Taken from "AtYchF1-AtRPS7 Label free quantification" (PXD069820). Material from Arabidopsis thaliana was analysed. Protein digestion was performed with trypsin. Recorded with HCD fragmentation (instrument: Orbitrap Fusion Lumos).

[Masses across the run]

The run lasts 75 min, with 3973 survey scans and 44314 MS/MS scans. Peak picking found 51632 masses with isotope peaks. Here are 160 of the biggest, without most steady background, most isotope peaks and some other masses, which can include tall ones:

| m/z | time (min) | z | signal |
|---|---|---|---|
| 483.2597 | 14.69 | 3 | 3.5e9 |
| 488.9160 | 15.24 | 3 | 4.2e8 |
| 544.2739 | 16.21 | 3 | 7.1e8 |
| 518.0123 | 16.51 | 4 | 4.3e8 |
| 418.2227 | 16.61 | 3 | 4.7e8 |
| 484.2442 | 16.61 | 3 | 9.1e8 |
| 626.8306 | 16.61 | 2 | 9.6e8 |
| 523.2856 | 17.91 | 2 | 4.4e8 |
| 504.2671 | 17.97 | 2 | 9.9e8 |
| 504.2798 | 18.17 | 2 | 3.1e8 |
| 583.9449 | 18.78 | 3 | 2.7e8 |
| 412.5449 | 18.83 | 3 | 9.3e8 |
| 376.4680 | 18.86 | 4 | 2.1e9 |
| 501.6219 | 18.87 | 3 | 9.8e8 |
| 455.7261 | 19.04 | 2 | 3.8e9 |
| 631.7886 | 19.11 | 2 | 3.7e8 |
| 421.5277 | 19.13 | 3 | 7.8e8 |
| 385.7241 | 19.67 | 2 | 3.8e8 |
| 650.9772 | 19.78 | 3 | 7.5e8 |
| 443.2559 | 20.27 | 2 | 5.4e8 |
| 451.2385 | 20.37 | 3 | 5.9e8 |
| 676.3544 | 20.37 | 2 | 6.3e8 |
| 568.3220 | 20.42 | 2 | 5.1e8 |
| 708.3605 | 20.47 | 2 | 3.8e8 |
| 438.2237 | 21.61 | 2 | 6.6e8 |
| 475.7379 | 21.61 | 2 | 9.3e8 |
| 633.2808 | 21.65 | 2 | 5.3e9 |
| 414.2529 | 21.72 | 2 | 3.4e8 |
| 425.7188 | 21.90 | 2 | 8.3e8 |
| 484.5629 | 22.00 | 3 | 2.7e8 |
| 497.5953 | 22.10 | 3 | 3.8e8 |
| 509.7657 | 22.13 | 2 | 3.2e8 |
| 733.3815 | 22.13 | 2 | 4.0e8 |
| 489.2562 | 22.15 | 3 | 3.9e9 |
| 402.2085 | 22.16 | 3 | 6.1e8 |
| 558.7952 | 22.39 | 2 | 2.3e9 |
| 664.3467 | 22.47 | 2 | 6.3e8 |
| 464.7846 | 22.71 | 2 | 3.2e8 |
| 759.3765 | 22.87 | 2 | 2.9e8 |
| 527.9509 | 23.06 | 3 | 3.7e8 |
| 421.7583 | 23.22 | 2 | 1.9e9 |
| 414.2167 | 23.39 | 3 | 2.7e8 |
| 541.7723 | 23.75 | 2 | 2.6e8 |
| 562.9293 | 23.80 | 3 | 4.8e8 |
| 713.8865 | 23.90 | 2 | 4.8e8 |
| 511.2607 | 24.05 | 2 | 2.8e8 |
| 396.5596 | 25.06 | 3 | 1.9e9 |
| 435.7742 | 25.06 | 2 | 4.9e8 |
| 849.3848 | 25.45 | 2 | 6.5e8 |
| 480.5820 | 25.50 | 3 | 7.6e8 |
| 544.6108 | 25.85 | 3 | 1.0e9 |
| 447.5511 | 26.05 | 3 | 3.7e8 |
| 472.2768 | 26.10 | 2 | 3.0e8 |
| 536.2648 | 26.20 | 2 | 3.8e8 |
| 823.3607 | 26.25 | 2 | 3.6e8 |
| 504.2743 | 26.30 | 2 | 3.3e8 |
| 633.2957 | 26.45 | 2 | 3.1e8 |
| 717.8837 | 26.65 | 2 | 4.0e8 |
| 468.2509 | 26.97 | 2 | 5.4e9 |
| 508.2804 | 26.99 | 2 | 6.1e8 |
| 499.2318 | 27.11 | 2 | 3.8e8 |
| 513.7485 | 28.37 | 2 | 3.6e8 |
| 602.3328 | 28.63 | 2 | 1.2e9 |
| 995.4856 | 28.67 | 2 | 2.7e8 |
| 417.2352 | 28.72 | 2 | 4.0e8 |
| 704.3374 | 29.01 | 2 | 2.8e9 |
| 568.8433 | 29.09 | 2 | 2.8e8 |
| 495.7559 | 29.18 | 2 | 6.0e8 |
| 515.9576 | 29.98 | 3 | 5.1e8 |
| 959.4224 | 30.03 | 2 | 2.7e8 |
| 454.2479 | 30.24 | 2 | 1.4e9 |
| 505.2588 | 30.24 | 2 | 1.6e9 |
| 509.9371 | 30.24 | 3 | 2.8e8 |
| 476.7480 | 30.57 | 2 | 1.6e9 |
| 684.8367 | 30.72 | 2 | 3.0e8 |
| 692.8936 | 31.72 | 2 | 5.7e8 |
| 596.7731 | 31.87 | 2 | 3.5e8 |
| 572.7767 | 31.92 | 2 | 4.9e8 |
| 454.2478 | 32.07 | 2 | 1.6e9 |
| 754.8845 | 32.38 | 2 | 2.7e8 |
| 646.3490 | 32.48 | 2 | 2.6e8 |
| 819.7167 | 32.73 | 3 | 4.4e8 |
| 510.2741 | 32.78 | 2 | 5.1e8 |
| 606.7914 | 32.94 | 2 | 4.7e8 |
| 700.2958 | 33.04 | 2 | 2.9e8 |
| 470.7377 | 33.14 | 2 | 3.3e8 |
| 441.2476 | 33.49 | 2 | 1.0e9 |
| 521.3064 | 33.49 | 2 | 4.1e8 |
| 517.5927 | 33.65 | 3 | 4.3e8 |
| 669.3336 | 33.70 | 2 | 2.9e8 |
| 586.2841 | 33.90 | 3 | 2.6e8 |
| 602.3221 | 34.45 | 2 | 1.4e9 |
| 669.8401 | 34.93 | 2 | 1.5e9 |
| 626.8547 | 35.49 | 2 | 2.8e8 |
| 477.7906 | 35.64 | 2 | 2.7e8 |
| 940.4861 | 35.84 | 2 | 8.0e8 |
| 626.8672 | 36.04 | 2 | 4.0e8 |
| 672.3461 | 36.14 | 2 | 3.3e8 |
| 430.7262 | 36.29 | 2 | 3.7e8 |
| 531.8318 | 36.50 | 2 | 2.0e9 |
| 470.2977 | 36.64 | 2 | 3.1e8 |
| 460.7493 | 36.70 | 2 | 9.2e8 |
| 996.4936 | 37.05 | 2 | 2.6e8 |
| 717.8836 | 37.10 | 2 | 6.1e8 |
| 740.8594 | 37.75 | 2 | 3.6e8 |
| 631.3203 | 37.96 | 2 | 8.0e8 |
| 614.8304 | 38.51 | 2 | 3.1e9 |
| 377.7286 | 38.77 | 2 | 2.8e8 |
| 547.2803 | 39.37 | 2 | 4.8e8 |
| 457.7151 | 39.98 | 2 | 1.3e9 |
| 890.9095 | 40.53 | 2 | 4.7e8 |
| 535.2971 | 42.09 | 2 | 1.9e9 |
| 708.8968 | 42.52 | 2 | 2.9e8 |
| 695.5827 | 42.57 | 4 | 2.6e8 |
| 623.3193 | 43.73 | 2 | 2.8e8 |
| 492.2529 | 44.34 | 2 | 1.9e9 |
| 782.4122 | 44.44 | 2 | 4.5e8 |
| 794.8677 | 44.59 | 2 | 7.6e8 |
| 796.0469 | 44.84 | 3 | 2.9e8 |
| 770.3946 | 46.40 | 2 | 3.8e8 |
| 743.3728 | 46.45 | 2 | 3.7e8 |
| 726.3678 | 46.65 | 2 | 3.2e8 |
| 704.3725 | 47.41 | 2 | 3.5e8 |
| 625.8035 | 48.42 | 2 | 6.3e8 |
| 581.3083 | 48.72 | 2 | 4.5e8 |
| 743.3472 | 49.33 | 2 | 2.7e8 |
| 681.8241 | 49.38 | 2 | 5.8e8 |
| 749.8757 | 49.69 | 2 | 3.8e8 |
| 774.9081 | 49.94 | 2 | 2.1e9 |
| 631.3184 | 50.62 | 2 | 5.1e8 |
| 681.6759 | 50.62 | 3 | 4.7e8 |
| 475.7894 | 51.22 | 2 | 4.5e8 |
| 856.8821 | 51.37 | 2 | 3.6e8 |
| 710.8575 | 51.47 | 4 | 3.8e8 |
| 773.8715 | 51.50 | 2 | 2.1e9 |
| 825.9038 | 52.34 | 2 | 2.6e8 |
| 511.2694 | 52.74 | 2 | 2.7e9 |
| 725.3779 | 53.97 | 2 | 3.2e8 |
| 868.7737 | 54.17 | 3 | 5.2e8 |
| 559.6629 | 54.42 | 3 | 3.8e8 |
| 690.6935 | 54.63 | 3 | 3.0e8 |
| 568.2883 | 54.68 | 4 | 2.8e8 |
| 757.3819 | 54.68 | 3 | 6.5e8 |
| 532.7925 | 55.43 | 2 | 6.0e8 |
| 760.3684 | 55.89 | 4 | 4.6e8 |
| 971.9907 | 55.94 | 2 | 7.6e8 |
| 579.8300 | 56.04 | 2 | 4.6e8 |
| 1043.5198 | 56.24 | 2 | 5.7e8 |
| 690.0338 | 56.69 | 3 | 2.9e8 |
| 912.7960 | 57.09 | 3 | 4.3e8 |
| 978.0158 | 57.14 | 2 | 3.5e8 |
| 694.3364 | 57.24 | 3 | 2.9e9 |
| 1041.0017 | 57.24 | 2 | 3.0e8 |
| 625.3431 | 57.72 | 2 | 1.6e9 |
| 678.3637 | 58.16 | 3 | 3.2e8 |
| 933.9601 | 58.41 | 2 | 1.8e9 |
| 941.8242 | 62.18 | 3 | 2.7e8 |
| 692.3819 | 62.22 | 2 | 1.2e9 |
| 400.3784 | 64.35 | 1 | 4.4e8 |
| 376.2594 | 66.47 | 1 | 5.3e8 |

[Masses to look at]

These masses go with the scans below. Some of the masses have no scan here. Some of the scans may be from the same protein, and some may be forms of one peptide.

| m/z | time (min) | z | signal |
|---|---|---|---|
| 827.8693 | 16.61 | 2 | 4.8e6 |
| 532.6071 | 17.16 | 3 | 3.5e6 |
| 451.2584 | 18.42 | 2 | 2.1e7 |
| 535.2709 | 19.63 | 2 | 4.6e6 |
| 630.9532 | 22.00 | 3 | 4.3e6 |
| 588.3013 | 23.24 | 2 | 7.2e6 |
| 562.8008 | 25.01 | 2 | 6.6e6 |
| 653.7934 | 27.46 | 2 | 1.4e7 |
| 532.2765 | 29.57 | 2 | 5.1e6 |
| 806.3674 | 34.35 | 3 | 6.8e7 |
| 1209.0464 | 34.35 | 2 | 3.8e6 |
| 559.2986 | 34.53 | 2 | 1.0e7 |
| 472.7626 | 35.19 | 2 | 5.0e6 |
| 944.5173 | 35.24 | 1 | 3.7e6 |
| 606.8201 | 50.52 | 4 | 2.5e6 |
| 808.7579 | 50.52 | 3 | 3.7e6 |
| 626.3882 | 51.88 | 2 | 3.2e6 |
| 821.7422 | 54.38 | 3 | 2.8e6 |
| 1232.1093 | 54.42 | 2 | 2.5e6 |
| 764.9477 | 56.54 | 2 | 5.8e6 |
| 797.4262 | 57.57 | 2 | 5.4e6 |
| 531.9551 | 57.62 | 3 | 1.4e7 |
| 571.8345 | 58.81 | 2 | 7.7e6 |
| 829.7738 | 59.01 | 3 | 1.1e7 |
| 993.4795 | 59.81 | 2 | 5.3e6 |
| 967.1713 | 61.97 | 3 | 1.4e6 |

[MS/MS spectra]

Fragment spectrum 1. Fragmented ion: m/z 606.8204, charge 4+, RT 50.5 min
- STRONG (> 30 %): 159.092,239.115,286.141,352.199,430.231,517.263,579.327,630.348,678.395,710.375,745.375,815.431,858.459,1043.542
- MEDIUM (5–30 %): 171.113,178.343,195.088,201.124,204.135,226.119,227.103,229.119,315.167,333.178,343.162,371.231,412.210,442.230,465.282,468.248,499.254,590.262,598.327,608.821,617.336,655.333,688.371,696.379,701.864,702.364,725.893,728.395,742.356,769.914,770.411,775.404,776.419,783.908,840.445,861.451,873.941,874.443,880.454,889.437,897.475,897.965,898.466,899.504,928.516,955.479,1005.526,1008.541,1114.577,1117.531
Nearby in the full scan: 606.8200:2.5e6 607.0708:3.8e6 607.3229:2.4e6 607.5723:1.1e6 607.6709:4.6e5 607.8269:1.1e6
Candidate: THLINVSDKPQWFLDISPEGK (99%)
From: Glutathione S-transferase DHAR2 (DHAR2, Q9FRL8)
Peak identities: y2 204.14, y3 333.18, y4 430.23, y5 517.26, y6 630.35, y7 745.38, y8 858.46, y9 1005.53, y15++ 873.94, b2 239.12, b3 352.20, b4 465.28, b5 579.33, b6 678.40, b8 880.45, b11++ 617.34, b12++ 710.38, b13++ 783.91, b14++ 840.45, b15++ 897.97, y3-H2O 315.17, y5-H2O 499.25, b11-NH3++ 608.82, b12-NH3++ 701.86, b13-NH3++ 775.40, internal-IS 201.12, internal-PQ 226.12, internal-PE 227.10, internal-LD 229.12, imm W 159.09, b12-NH3++ M+1 702.36, y15++ M+1 874.44, b15++ M+1 898.47

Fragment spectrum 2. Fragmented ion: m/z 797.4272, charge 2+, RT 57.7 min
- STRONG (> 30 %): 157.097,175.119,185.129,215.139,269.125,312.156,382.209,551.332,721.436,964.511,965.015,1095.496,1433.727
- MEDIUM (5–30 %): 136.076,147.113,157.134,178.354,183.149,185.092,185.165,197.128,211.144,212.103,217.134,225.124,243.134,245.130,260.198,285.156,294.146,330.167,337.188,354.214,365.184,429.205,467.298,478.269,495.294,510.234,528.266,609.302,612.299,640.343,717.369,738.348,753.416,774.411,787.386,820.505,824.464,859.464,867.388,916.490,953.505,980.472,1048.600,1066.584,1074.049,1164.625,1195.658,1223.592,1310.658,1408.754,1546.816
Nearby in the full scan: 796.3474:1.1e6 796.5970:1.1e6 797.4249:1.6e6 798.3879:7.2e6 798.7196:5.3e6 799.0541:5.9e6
Candidate: ALVDELEALENHLK (90%)
From: Glutathione S-transferase DHAR2 (DHAR2, Q9FRL8)
Peak identities: y1 147.11, y2 260.20, y5 640.34, y7 824.46, y8 953.51, y9 1066.58, y11 1310.66, b2 185.13, b5 528.27, a2 157.13

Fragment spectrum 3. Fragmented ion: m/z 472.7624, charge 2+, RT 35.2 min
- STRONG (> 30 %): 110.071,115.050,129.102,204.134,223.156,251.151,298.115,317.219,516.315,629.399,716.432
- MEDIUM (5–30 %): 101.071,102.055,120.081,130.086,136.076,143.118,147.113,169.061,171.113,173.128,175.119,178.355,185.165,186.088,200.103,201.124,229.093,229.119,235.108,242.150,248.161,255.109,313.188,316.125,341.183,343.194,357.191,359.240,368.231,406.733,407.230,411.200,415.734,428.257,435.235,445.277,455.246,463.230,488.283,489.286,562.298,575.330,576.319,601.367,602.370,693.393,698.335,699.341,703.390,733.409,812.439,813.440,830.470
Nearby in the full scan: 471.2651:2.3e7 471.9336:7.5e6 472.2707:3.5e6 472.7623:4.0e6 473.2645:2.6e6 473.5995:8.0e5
Candidate: (+43.01)-ANSLAQLGK (90%)
From: Fructose-bisphosphate aldolase 2, chloroplastic (FBA2, Q944G9) (or a close relative)
Peak identities: y1 147.11, y2 204.13, y3 317.22, y4 445.28, y5 516.32, y6 629.40, y7 716.43, y8 830.47, b1 115.05, b2 229.09, b3 316.13, y1-H2O 129.10, y1-NH3 130.09, y8-NH3 813.44, y8-H2O++ 406.73, y8-NH3++ 407.23, b3-H2O 298.12, b4-H2O 411.20, internal-LG-CO 143.12, internal-LG 171.11, internal-SL-CO 173.13, internal-AQ 200.10, internal-SL 201.12, internal-QL 242.15, internal-LAQ 313.19, imm Q 101.07

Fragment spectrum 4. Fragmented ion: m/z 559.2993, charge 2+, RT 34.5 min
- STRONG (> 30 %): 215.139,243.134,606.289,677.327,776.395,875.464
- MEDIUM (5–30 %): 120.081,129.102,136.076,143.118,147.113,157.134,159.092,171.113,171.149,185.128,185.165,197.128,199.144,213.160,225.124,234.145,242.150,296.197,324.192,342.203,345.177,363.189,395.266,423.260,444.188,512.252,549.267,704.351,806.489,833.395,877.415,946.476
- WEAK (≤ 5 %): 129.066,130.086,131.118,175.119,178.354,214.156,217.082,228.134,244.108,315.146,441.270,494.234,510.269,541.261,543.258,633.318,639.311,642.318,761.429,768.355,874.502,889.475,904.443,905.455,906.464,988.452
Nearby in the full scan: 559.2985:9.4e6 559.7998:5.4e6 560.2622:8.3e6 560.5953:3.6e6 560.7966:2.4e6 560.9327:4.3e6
Candidate: EIVVAGWESK (99%)
From: Glutathione S-transferase DHAR2 (DHAR2, Q9FRL8)
Peak identities: y1 147.11, y2 234.15, y3 363.19, y4 549.27, y5 606.29, y6 677.33, y7 776.40, y8 875.46, b2 243.13, b3 342.20, b4 441.27, y1-H2O 129.10, y1-NH3 130.09, y3-H2O 345.18, b2-H2O 225.12, b3-H2O 324.19, b4-H2O 423.26, a2 215.14, internal-AG 129.07, internal-VA-CO 143.12, internal-VA 171.11, internal-VV-CO 171.15, internal-IV-CO 185.17, internal-VV 199.14, internal-IV 213.16, internal-ES 217.08, internal-VAG 228.13, internal-GW 244.11, internal-AGW 315.15, internal-AGWE 444.19, imm W 159.09

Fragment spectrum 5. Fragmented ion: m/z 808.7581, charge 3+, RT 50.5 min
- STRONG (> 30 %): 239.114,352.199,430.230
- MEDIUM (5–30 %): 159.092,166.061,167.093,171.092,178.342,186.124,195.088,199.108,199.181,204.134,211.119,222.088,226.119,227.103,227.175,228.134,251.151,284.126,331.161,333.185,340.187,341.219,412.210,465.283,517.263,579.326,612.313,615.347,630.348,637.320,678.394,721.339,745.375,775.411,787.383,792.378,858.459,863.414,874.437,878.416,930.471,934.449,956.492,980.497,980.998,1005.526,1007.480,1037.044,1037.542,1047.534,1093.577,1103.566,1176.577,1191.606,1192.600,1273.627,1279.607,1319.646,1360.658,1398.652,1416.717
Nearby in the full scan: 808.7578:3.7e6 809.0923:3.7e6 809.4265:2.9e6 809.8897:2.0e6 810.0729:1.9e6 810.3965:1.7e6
Same neutral mass as scan 1, in a different charge state and at about the same time. Recurring here: scan 1's b6, y2, y4, y5, y6, y7, y8 and y9.
Candidate: THLINVSDKPQWFLDISPEGK (99%)
From: Glutathione S-transferase DHAR2 (DHAR2, Q9FRL8)
Peak identities: y2 204.13, y3++ 167.09, y4 430.23, y5 517.26, y6 630.35, y7 745.38, y8 858.46, y9 1005.53, y10 1191.61, y12 1416.72, y17++ 980.50, y18++ 1037.04, y19++ 1093.58, b2 239.11, b3 352.20, b4 465.28, b5 579.33, b6 678.39, y2-H2O 186.12, b18-H2O++ 1037.54, a2 211.12, internal-PE-CO 199.11, internal-LI-CO 199.18, internal-PQ 226.12, internal-PE 227.10, internal-LI 227.18, internal-IN 228.13, internal-HL 251.15, internal-PEG 284.13, internal-SDK 331.16, internal-LIN 341.22, internal-PQWFLD 787.38, imm W 159.09, y17++ M+1 981.00, y10 M+1 1192.60

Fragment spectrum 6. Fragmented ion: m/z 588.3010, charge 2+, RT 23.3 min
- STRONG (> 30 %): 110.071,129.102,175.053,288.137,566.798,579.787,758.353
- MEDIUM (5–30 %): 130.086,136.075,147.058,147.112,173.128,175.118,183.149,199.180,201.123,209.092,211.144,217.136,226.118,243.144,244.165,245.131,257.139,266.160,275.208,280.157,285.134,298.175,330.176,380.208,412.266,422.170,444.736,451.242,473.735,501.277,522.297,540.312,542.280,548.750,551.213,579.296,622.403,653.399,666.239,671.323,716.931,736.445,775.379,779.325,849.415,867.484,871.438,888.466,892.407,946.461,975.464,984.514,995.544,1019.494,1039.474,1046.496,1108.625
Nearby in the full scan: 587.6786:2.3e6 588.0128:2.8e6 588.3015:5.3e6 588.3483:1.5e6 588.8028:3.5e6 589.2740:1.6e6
Candidate: (+43.01)-MIISENNRR (90%)
From: Small ribosomal subunit protein eS10z (RPS10A, Q9SW09)
Peak identities: y1 175.12, y4++ 280.16, y6 775.38, y7 888.47, y7++ 444.74, y8++ 501.28, b1 175.05, b2 288.14, y4-NH3 542.28, y5-NH3 671.32, y6-NH3 758.35, y7-NH3 871.44, y8-NH3 984.51, a1 147.06, parent-H2O++ 579.30, parent-NH3++ 579.79

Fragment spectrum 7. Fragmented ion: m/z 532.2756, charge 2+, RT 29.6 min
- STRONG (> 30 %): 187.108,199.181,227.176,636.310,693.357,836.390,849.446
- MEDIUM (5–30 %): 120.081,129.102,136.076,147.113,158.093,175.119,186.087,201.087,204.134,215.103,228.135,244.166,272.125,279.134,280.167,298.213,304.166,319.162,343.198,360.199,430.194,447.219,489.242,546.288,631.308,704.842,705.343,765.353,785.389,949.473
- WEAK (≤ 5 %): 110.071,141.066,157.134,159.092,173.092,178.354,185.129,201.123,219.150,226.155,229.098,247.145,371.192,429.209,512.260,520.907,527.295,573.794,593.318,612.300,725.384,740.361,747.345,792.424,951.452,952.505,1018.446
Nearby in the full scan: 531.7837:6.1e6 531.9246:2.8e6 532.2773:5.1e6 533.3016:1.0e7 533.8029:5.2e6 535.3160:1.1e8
Candidate: DVGVFVQDGK (99%)
From: Kunitz trypsin inhibitor 5 (KTI5, Q9LMU2)
Peak identities: y1 147.11, y2 204.13, y3 319.16, y4 447.22, y5 546.29, y6 693.36, y7 792.42, y8 849.45, b2 215.10, b3 272.13, b4 371.19, y1-H2O 129.10, y4-H2O 429.21, y4-NH3 430.19, a2 187.11, a4 343.20, internal-GVF 304.17, imm F 120.08
Likely co-fragmented peptide: LLAEFENAR, charge 2, m/z 531.78; its peaks: y1 175.12, b2 227.18, b3 298.21, y3 360.20, y4 489.24, y5 636.31, y6 765.35, y7 836.39, y8 949.47

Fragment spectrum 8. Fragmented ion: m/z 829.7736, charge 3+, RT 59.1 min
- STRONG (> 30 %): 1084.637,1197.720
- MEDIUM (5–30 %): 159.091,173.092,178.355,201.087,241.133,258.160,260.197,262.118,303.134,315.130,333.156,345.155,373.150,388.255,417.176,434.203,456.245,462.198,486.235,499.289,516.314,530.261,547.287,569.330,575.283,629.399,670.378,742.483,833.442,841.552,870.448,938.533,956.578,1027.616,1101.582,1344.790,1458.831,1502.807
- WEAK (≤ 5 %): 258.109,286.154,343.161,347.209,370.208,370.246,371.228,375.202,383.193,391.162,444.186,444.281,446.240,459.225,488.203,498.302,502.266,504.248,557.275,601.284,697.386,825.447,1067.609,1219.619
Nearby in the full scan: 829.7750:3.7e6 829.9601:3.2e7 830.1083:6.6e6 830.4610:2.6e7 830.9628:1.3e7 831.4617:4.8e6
Candidate: WVADSDVIVGLLEEKYPEPSLK (90%)
From: Glutathione S-transferase DHAR2 (DHAR2, Q9FRL8)
Peak identities: y2 260.20, y4 444.28, y6 670.38, y7 833.44, y10 1219.62, y13 1502.81, y20++ 1101.58, b2 286.15, a2 258.16, imm W 159.09
Likely co-fragmented peptide: AEGGFLGADVILQQLK, charge 2, m/z 829.96; its peaks: b2 201.09, b3 258.11, b4 315.13, y3 388.26, b5 462.20, y4 516.31, b6 575.28, y5 629.40, y6 742.48, y7 841.55, y8 956.58, y9 1027.62, y10 1084.64, y11 1197.72, y12 1344.79, y14 1458.83

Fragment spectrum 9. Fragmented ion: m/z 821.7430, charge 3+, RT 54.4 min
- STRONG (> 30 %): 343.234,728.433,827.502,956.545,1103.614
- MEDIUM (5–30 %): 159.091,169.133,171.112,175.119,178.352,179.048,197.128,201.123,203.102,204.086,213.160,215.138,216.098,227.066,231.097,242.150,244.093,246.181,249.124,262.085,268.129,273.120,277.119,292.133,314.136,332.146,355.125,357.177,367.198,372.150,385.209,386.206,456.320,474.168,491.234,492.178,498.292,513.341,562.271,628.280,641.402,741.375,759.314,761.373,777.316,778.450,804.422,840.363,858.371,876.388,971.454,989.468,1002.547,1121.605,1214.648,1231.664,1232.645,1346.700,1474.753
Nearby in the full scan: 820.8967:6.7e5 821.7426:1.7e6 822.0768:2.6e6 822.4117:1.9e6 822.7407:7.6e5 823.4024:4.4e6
Candidate: TETC(+57.02)PTSVIQDQFEVSQGLPVK (99%)
From: Kunitz trypsin inhibitor 5 (KTI5, Q9LMU2)
Peak identities: y2 246.18, y3 343.23, y4 456.32, y5 513.34, y6 641.40, y7 728.43, y8 827.50, y9 956.55, y10 1103.61, y11 1231.66, y12 1346.70, y13 1474.75, b2 231.10, b3 332.15, b4 492.18, b7 777.32, b8 876.39, b9 989.47, y11-NH3 1214.65, b3-H2O 314.14, b4-H2O 474.17, b8-H2O 858.37, b9-H2O 971.45, a2 203.10, internal-PV-CO 169.13, internal-GL 171.11, internal-PV 197.13, internal-VI 213.16, internal-SQ 216.10, internal-IQ 242.15, internal-QD 244.09, internal-FE-CO 249.12, internal-TC(+57.02) 262.09, internal-SQG 273.12, internal-FE 277.12, internal-IQD 357.18, internal-QDQ 372.15, internal-PTSV 385.21, internal-SQGL 386.21, internal-PTSVI 498.29

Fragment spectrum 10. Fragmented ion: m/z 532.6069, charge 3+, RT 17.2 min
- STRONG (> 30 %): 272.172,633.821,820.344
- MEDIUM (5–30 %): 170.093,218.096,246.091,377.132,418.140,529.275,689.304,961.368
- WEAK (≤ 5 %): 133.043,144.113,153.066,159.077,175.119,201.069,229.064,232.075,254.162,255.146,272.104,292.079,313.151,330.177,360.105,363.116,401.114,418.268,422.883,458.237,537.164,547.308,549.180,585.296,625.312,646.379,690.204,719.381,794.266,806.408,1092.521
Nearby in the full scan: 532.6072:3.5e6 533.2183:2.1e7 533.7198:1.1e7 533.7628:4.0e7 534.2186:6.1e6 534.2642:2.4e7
Candidate: SAK(+43.01)PGGRPFGGPPGDR (35%); else another sequence or form (65%)
From: Small ribosomal subunit protein eS10z (RPS10A, Q9SW09) (or a close relative), if the peptide is right
Peak identities: y1 175.12, y12++ 585.30, y13++ 633.82, y13+++ 422.88, b2 159.08, b3 330.18, y13-NH3++ 625.31, b3-NH3 313.15

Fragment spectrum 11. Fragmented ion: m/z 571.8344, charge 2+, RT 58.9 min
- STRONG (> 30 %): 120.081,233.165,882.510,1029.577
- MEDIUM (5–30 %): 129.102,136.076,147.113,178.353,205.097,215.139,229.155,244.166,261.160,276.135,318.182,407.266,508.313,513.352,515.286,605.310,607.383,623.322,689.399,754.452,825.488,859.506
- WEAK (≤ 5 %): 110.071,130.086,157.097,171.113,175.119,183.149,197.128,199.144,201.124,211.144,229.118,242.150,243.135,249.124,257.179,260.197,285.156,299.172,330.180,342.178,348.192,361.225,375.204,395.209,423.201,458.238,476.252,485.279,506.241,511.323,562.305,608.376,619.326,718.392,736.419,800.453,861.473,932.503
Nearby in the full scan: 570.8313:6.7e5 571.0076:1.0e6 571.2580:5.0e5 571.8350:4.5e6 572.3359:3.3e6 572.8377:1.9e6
Candidate: IFGAFVTFLK (99%)
From: Glutathione S-transferase DHAR2 (DHAR2, Q9FRL8)
Peak identities: y1 147.11, y2 260.20, y3 407.27, y4 508.31, y5 607.38, y6 754.45, y7 825.49, y8 882.51, y9 1029.58, b2 261.16, b3 318.18, y1-H2O 129.10, y1-NH3 130.09, b7-H2O 718.39, a2 233.17, internal-VT 201.12, internal-FG 205.10, internal-TF 249.12, internal-FGA 276.14, internal-FVT-H2O 330.18, internal-FVT 348.19, internal-GAFV 375.20, internal-FGAF 423.20, imm F 120.08

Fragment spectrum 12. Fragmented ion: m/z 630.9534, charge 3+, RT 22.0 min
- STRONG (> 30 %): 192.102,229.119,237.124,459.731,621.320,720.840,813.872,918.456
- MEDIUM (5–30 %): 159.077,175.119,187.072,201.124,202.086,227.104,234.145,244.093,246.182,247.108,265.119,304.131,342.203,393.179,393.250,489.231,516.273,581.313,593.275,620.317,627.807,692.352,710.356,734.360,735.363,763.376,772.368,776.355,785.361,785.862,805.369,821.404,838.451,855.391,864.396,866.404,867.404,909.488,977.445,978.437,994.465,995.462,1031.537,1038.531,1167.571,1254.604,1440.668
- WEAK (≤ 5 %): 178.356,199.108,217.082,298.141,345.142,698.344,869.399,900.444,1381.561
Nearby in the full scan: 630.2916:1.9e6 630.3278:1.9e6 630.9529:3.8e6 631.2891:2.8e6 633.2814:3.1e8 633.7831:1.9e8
Candidate: YTGEGESEEAKEGMFVK (99%)
From: Fructose-bisphosphate aldolase 2, chloroplastic (FBA2, Q944G9) (or a close relative)
Peak identities: y2 246.18, y3 393.25, y5 581.31, y6 710.36, y7 838.45, y8 909.49, y9 1038.53, y10 1167.57, y11 1254.60, y11++ 627.81, y13 1440.67, y13++ 720.84, y14++ 785.36, y15++ 813.87, y16++ 864.40, b2 265.12, y6-H2O 692.35, y14-H2O++ 776.36, y16-H2O++ 855.39, b2-H2O 247.11, b3-H2O 304.13, a2 237.12, internal-GEG 244.09, internal-TGEG 345.14, y14++ M+1 785.86

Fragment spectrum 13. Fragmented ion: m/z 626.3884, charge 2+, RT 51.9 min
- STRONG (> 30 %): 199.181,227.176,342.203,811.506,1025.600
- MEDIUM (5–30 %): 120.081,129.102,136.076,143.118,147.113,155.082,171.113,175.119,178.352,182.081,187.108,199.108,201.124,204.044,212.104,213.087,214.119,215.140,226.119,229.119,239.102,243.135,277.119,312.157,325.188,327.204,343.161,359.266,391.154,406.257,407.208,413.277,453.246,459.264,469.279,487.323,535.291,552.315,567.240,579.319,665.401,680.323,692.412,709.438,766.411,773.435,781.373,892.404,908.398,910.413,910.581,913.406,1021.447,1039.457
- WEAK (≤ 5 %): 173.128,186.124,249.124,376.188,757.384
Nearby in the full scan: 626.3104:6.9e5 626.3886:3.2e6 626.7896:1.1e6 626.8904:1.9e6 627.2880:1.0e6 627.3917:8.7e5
Candidate: LIDVPNLQVIK (99%)
From: Small ribosomal subunit protein eS10z (RPS10A, Q9SW09) (or a close relative)
Peak identities: y1 147.11, y3 359.27, y4 487.32, y7 811.51, y7++ 406.26, y8 910.58, y9 1025.60, b2 227.18, b3 342.20, y1-H2O 129.10, a2 199.18, internal-ID-CO 201.12, internal-PN 212.10, internal-ID 229.12, internal-DVP 312.16, internal-PNL 325.19, internal-PNLQ 453.25, internal-PNLQV 552.32, internal-PNLQVI 665.40

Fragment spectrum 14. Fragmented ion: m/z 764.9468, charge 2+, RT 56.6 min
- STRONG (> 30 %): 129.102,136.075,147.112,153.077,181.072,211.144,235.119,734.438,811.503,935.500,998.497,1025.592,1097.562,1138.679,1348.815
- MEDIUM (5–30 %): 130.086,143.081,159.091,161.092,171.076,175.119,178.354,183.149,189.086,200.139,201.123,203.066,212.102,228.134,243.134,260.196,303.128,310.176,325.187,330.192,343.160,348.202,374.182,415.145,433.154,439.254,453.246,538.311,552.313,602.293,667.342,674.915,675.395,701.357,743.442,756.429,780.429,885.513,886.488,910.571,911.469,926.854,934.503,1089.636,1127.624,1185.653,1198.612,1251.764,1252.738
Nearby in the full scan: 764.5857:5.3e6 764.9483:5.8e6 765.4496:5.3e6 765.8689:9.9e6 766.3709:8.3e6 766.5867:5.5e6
Relative to scan 13, this peptide measures about 277.12 Da heavier. The peaks in common include scan 13's y1, y7, y8 and y9.
Candidate: (+43.01)-HPLIDVPNLQVIK (90%)
From: Small ribosomal subunit protein eS10z (RPS10A, Q9SW09) (or a close relative)
Peak identities: y1 147.11, y2 260.20, y7 811.50, y8 910.57, y9 1025.59, y10 1138.68, y11 1251.76, y12 1348.82, y12++ 674.92, b1 181.07, y1-H2O 129.10, y1-NH3 130.09, b8-H2O 911.47, a1 153.08, parent-NH3++ 756.43, internal-PNL 325.19, internal-PLID 439.25, internal-PNLQ 453.25, internal-PNLQV 552.31

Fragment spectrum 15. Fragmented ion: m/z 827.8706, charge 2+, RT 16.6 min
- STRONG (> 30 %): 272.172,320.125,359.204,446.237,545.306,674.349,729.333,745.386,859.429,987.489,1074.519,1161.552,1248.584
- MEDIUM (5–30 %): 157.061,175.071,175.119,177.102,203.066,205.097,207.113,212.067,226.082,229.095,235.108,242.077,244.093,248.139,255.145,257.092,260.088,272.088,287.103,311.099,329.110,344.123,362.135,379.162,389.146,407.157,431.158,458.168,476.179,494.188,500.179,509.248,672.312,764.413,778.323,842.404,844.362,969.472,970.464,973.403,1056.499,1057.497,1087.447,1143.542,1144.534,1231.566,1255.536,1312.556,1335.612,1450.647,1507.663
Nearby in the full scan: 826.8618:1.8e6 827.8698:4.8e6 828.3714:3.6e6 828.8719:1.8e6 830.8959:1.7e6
Candidate: FGDSSSSQNAEVSSPR (99%)
From: Single-stranded DNA-binding protein WHY3, chloroplastic (WHY3, Q66GR6)
Peak identities: y1 175.12, y2 272.17, y3 359.20, y4 446.24, y5 545.31, y6 674.35, y7 745.39, y8 859.43, y9 987.49, y10 1074.52, y11 1161.55, y12 1248.58, y13 1335.61, y14 1450.65, y15 1507.66, b2 205.10, b3 320.13, b4 407.16, b5 494.19, y2-NH3 255.15, y8-NH3 842.40, y9-H2O 969.47, y9-NH3 970.46, y10-H2O 1056.50, y10-NH3 1057.50, y11-H2O 1143.54, y11-NH3 1144.53, y12-NH3 1231.57, b4-H2O 389.15, b5-H2O 476.18, a2 177.10, a4 379.16, internal-SS-H2O 157.06, internal-SS 175.07, internal-DS 203.07, internal-GDS-H2O 242.08, internal-GDS 260.09

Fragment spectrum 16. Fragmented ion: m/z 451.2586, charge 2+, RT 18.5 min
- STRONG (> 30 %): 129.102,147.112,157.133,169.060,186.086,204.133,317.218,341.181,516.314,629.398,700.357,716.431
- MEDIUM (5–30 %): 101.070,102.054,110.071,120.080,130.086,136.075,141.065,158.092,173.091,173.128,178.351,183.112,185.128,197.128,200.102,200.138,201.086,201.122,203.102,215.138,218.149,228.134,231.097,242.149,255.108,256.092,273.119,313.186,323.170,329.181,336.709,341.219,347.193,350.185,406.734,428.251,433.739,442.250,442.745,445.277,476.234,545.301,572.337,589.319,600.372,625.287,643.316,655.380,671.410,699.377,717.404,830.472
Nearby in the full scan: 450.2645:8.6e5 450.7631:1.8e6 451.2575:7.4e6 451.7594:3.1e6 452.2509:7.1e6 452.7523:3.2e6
Relative to scan 3, this peptide measures about 43.01 Da lighter. Shared peaks include that scan's y1, y2, y3, y4, y5, y6, y7 and y8. Shifted by that mass: scan 3's b2 to 186.09, b3 to 273.12.
Candidate: ANSLAQLGK (99%)
From: Fructose-bisphosphate aldolase 2, chloroplastic (FBA2, Q944G9) (or a close relative)
Peak identities: y1 147.11, y2 204.13, y3 317.22, y4 445.28, y5 516.31, y6 629.40, y7 716.43, y8 830.47, b2 186.09, b3 273.12, y1-H2O 129.10, y1-NH3 130.09, y4-NH3 428.25, y8-H2O++ 406.73, b2-NH3 169.06, b3-H2O 255.11, b3-NH3 256.09, a2 158.09, parent-H2O++ 442.25, parent-NH3++ 442.75, internal-LA-CO 157.13, internal-SL-CO 173.13, internal-SL-H2O 183.11, internal-LA 185.13, internal-AQ 200.10, internal-SL 201.12, internal-QL 242.15, internal-LAQ 313.19, imm Q 101.07

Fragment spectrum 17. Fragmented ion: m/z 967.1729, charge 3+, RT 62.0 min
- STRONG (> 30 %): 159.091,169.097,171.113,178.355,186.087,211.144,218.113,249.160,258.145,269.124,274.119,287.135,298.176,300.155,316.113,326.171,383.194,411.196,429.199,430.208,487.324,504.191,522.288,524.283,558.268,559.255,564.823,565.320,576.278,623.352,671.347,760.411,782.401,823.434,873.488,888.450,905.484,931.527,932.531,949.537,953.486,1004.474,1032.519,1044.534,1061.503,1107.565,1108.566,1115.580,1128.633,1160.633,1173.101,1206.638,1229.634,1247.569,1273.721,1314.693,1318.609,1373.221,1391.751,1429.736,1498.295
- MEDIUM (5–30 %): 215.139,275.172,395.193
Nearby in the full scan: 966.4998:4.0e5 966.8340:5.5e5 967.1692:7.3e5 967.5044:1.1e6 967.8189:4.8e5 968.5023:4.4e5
Candidate: not identified

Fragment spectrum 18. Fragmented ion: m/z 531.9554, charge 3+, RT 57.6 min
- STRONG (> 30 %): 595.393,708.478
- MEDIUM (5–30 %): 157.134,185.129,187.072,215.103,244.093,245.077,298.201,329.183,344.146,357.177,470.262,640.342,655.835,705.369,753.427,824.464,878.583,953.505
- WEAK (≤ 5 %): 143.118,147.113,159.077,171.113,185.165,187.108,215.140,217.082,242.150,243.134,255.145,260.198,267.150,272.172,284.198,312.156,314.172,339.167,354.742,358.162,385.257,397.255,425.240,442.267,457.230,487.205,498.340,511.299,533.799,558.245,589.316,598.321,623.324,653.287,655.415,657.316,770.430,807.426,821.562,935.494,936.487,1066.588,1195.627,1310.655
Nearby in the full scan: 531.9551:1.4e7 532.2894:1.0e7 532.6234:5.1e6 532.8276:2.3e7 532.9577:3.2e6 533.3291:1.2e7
The same neutral mass as scan 2, in a different charge state and at about the same time. Recurring here: that scan's b2, y1, y2, y5, y7, y8, y9 and y11.
Candidate: ALVDELEALENHLK (99%)
From: Glutathione S-transferase DHAR2 (DHAR2, Q9FRL8)
Peak identities: y1 147.11, y2 260.20, y3 397.26, y4 511.30, y5 640.34, y6 753.43, y7 824.46, y8 953.51, y9 1066.59, y9++ 533.80, y10 1195.63, y10++ 598.32, y11 1310.66, y11++ 655.84, y12++ 705.37, b2 185.13, b3 284.20, y8-H2O 935.49, y10-H2O++ 589.32, a2 157.13, internal-LEA 314.17, internal-VDE 344.15, internal-DEL 358.16, internal-LVDE 457.23, internal-DELE 487.21
Likely co-fragmented peptide: DAGLLPLLPR, charge 2, m/z 532.83; its peaks: b2 187.07, b3 244.09, y2 272.17, b4 357.18, y3 385.26, b5 470.26, y4 498.34, y5 595.39, y6 708.48, y7 821.56, y8 878.58

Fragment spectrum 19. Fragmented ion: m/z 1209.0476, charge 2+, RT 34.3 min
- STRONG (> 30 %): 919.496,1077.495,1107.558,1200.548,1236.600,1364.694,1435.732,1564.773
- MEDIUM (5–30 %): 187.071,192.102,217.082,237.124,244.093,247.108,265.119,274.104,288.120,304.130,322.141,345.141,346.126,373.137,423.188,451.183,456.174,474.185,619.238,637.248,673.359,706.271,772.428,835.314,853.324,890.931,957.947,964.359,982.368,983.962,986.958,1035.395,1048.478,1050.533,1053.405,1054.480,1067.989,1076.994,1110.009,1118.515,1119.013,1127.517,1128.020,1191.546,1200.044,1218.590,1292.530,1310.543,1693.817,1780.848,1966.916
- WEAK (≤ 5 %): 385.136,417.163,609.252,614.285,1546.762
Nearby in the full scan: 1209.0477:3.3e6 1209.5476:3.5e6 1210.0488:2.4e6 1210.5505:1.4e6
Compared with scan 12, the neutral mass is about 526.24 Da heavier. Recurring here: scan 12's b2. Moved by the same mass: scan 12's y2 to 772.43 (y6 here), y3 to 919.50 (y7 here), y5 to 1107.56 (y9 here), y6 to 1236.60 (y10 here), y7 to 1364.69 (y11 here).
Candidate: YTGEGESEEAKEGMFVK(+42.05)GYTY (90%)
From: Fructose-bisphosphate aldolase 2, chloroplastic (FBA2, Q944G9) (or a close relative)
Peak identities: y5 673.36, y6 772.43, y7 919.50, y8 1050.53, y9 1107.56, y10 1236.60, y11 1364.69, y12 1435.73, y13 1564.77, y14 1693.82, y15 1780.85, y15++ 890.93, y17 1966.92, y17++ 983.96, y18++ 1048.48, y19++ 1076.99, y20++ 1127.52, b2 265.12, b3 322.14, b4 451.18, b6 637.25, b8 853.32, b9 982.37, b10 1053.41, b12 1310.54, b17++ 957.95, b19++ 1067.99, b20++ 1118.52, y10-H2O 1218.59, y13-H2O 1546.76, y20-NH3++ 1119.01, b2-H2O 247.11, b3-H2O 304.13, b6-H2O 619.24, b7-H2O 706.27, b8-H2O 835.31, b9-H2O 964.36, b10-H2O 1035.40, b12-H2O 1292.53, b20-NH3++ 1110.01, a2 237.12, a4 423.19, a6 609.25, parent-H2O++ 1200.04, parent-NH3++ 1200.55, internal-GE 187.07, internal-ES 217.08, internal-GEG 244.09, internal-GES 274.10, internal-TGE 288.12, internal-TGEG 345.14, internal-ESE 346.13, internal-GEGE 373.14, internal-SEEA 417.16, y19++ M+1 1077.50, y20++ M+1 1128.02

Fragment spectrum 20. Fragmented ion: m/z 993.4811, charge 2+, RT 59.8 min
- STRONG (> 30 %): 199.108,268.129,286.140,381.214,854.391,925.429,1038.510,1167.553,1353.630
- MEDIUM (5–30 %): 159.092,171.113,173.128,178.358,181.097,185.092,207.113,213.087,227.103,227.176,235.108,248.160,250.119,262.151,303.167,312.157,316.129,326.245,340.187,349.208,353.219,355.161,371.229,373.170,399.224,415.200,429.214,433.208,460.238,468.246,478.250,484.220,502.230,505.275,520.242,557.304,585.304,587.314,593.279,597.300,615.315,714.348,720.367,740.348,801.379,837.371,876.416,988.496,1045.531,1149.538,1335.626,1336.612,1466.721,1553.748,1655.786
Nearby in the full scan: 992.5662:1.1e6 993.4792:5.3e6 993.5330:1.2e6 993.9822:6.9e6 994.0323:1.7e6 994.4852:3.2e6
Candidate: FSPTSIWELANFDETTK (99%)
From: Kunitz trypsin inhibitor 5 (KTI5, Q9LMU2)
Peak identities: y2 248.16, y3 349.21, y4 478.25, y5 593.28, y6 740.35, y7 854.39, y8 925.43, y9 1038.51, y10 1167.55, y11 1353.63, y12 1466.72, y13 1553.75, b2 235.11, b4 433.21, b5 520.24, y4-H2O 460.24, y7-NH3 837.37, y10-H2O 1149.54, y11-H2O 1335.63, y11-NH3 1336.61, b4-H2O 415.20, b5-H2O 502.23, b6-H2O 615.32, a2 207.11, internal-PT-CO 171.11, internal-PT-H2O 181.10, internal-SP 185.09, internal-PT 199.11, internal-SPT-H2O 268.13, internal-SPT 286.14, internal-WE 316.13, internal-SPTS 373.17, internal-PTSI 399.22, internal-IWE 429.21, internal-PTSIW 585.30, internal-PTSIWE 714.35, imm W 159.09

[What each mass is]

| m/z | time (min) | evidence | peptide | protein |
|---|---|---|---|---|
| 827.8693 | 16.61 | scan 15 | FGDSSSSQNAEVSSPR | WHY3 |
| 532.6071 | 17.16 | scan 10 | SAK(+43.01)PGGRPFGGPPGDR (only a guess) | RPS10A (or a close relative), if the peptide is right |
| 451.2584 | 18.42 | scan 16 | ANSLAQLGK | FBA2 (or a close relative) |
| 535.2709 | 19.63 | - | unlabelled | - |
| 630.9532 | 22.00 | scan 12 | YTGEGESEEAKEGMFVK | FBA2 (or a close relative) |
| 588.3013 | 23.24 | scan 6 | (+43.01)-MIISENNRR | RPS10A |
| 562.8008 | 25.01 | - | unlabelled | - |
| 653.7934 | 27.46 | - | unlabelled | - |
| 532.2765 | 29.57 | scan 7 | DVGVFVQDGK | KTI5 |
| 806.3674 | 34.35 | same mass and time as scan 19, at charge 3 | YTGEGESEEAKEGMFVK(+42.05)GYTY | FBA2 (or a close relative) |
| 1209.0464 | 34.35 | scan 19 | YTGEGESEEAKEGMFVK(+42.05)GYTY | FBA2 (or a close relative) |
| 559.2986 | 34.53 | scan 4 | EIVVAGWESK | DHAR2 |
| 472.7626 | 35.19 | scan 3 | (+43.01)-ANSLAQLGK | FBA2 (or a close relative) |
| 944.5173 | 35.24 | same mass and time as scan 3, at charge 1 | (+43.01)-ANSLAQLGK | FBA2 (or a close relative) |
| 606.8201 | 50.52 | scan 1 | THLINVSDKPQWFLDISPEGK | DHAR2 |
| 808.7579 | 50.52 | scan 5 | THLINVSDKPQWFLDISPEGK | DHAR2 |
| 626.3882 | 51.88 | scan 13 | LIDVPNLQVIK | RPS10A (or a close relative) |
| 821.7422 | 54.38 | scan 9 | TETC(+57.02)PTSVIQDQFEVSQGLPVK | KTI5 |
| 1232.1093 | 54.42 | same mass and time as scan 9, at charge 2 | TETC(+57.02)PTSVIQDQFEVSQGLPVK | KTI5 |
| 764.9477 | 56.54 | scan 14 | (+43.01)-HPLIDVPNLQVIK | RPS10A (or a close relative) |
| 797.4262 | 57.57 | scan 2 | ALVDELEALENHLK | DHAR2 |
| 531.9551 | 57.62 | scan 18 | ALVDELEALENHLK | DHAR2 |
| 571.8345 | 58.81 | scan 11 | IFGAFVTFLK | DHAR2 |
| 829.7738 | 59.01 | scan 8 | WVADSDVIVGLLEEKYPEPSLK | DHAR2 |
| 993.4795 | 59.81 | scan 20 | FSPTSIWELANFDETTK | KTI5 |
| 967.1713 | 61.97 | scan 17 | unlabelled | - |

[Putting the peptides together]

- Scans 1, 2, 4, 5, 8, 11 and 18: 5 peptides of Glutathione S-transferase DHAR2 (DHAR2, Q9FRL8). These scans cover residues 39-59, 69-90, 102-111, 122-135 and 201-210 of its 213 residues.
- Scans 3, 12, 16 and 19: 3 peptides of Fructose-bisphosphate aldolase 2, chloroplastic (FBA2, Q944G9). These scans cover residues 369-398 of its 398 residues. Each could also come from a close relative.
- Scans 6, 13 and 14: 3 peptides of Small ribosomal subunit protein eS10z (RPS10A, Q9SW09). These scans cover residues 1-9 and 32-44 of its 177 residues. 2 of the peptides could also come from a close relative. Scan 10 may belong here too.
- Scans 7, 9 and 20: 3 peptides of Kunitz trypsin inhibitor 5 (KTI5, Q9LMU2). These scans cover residues 63-84, 104-120 and 169-178 of its 196 residues.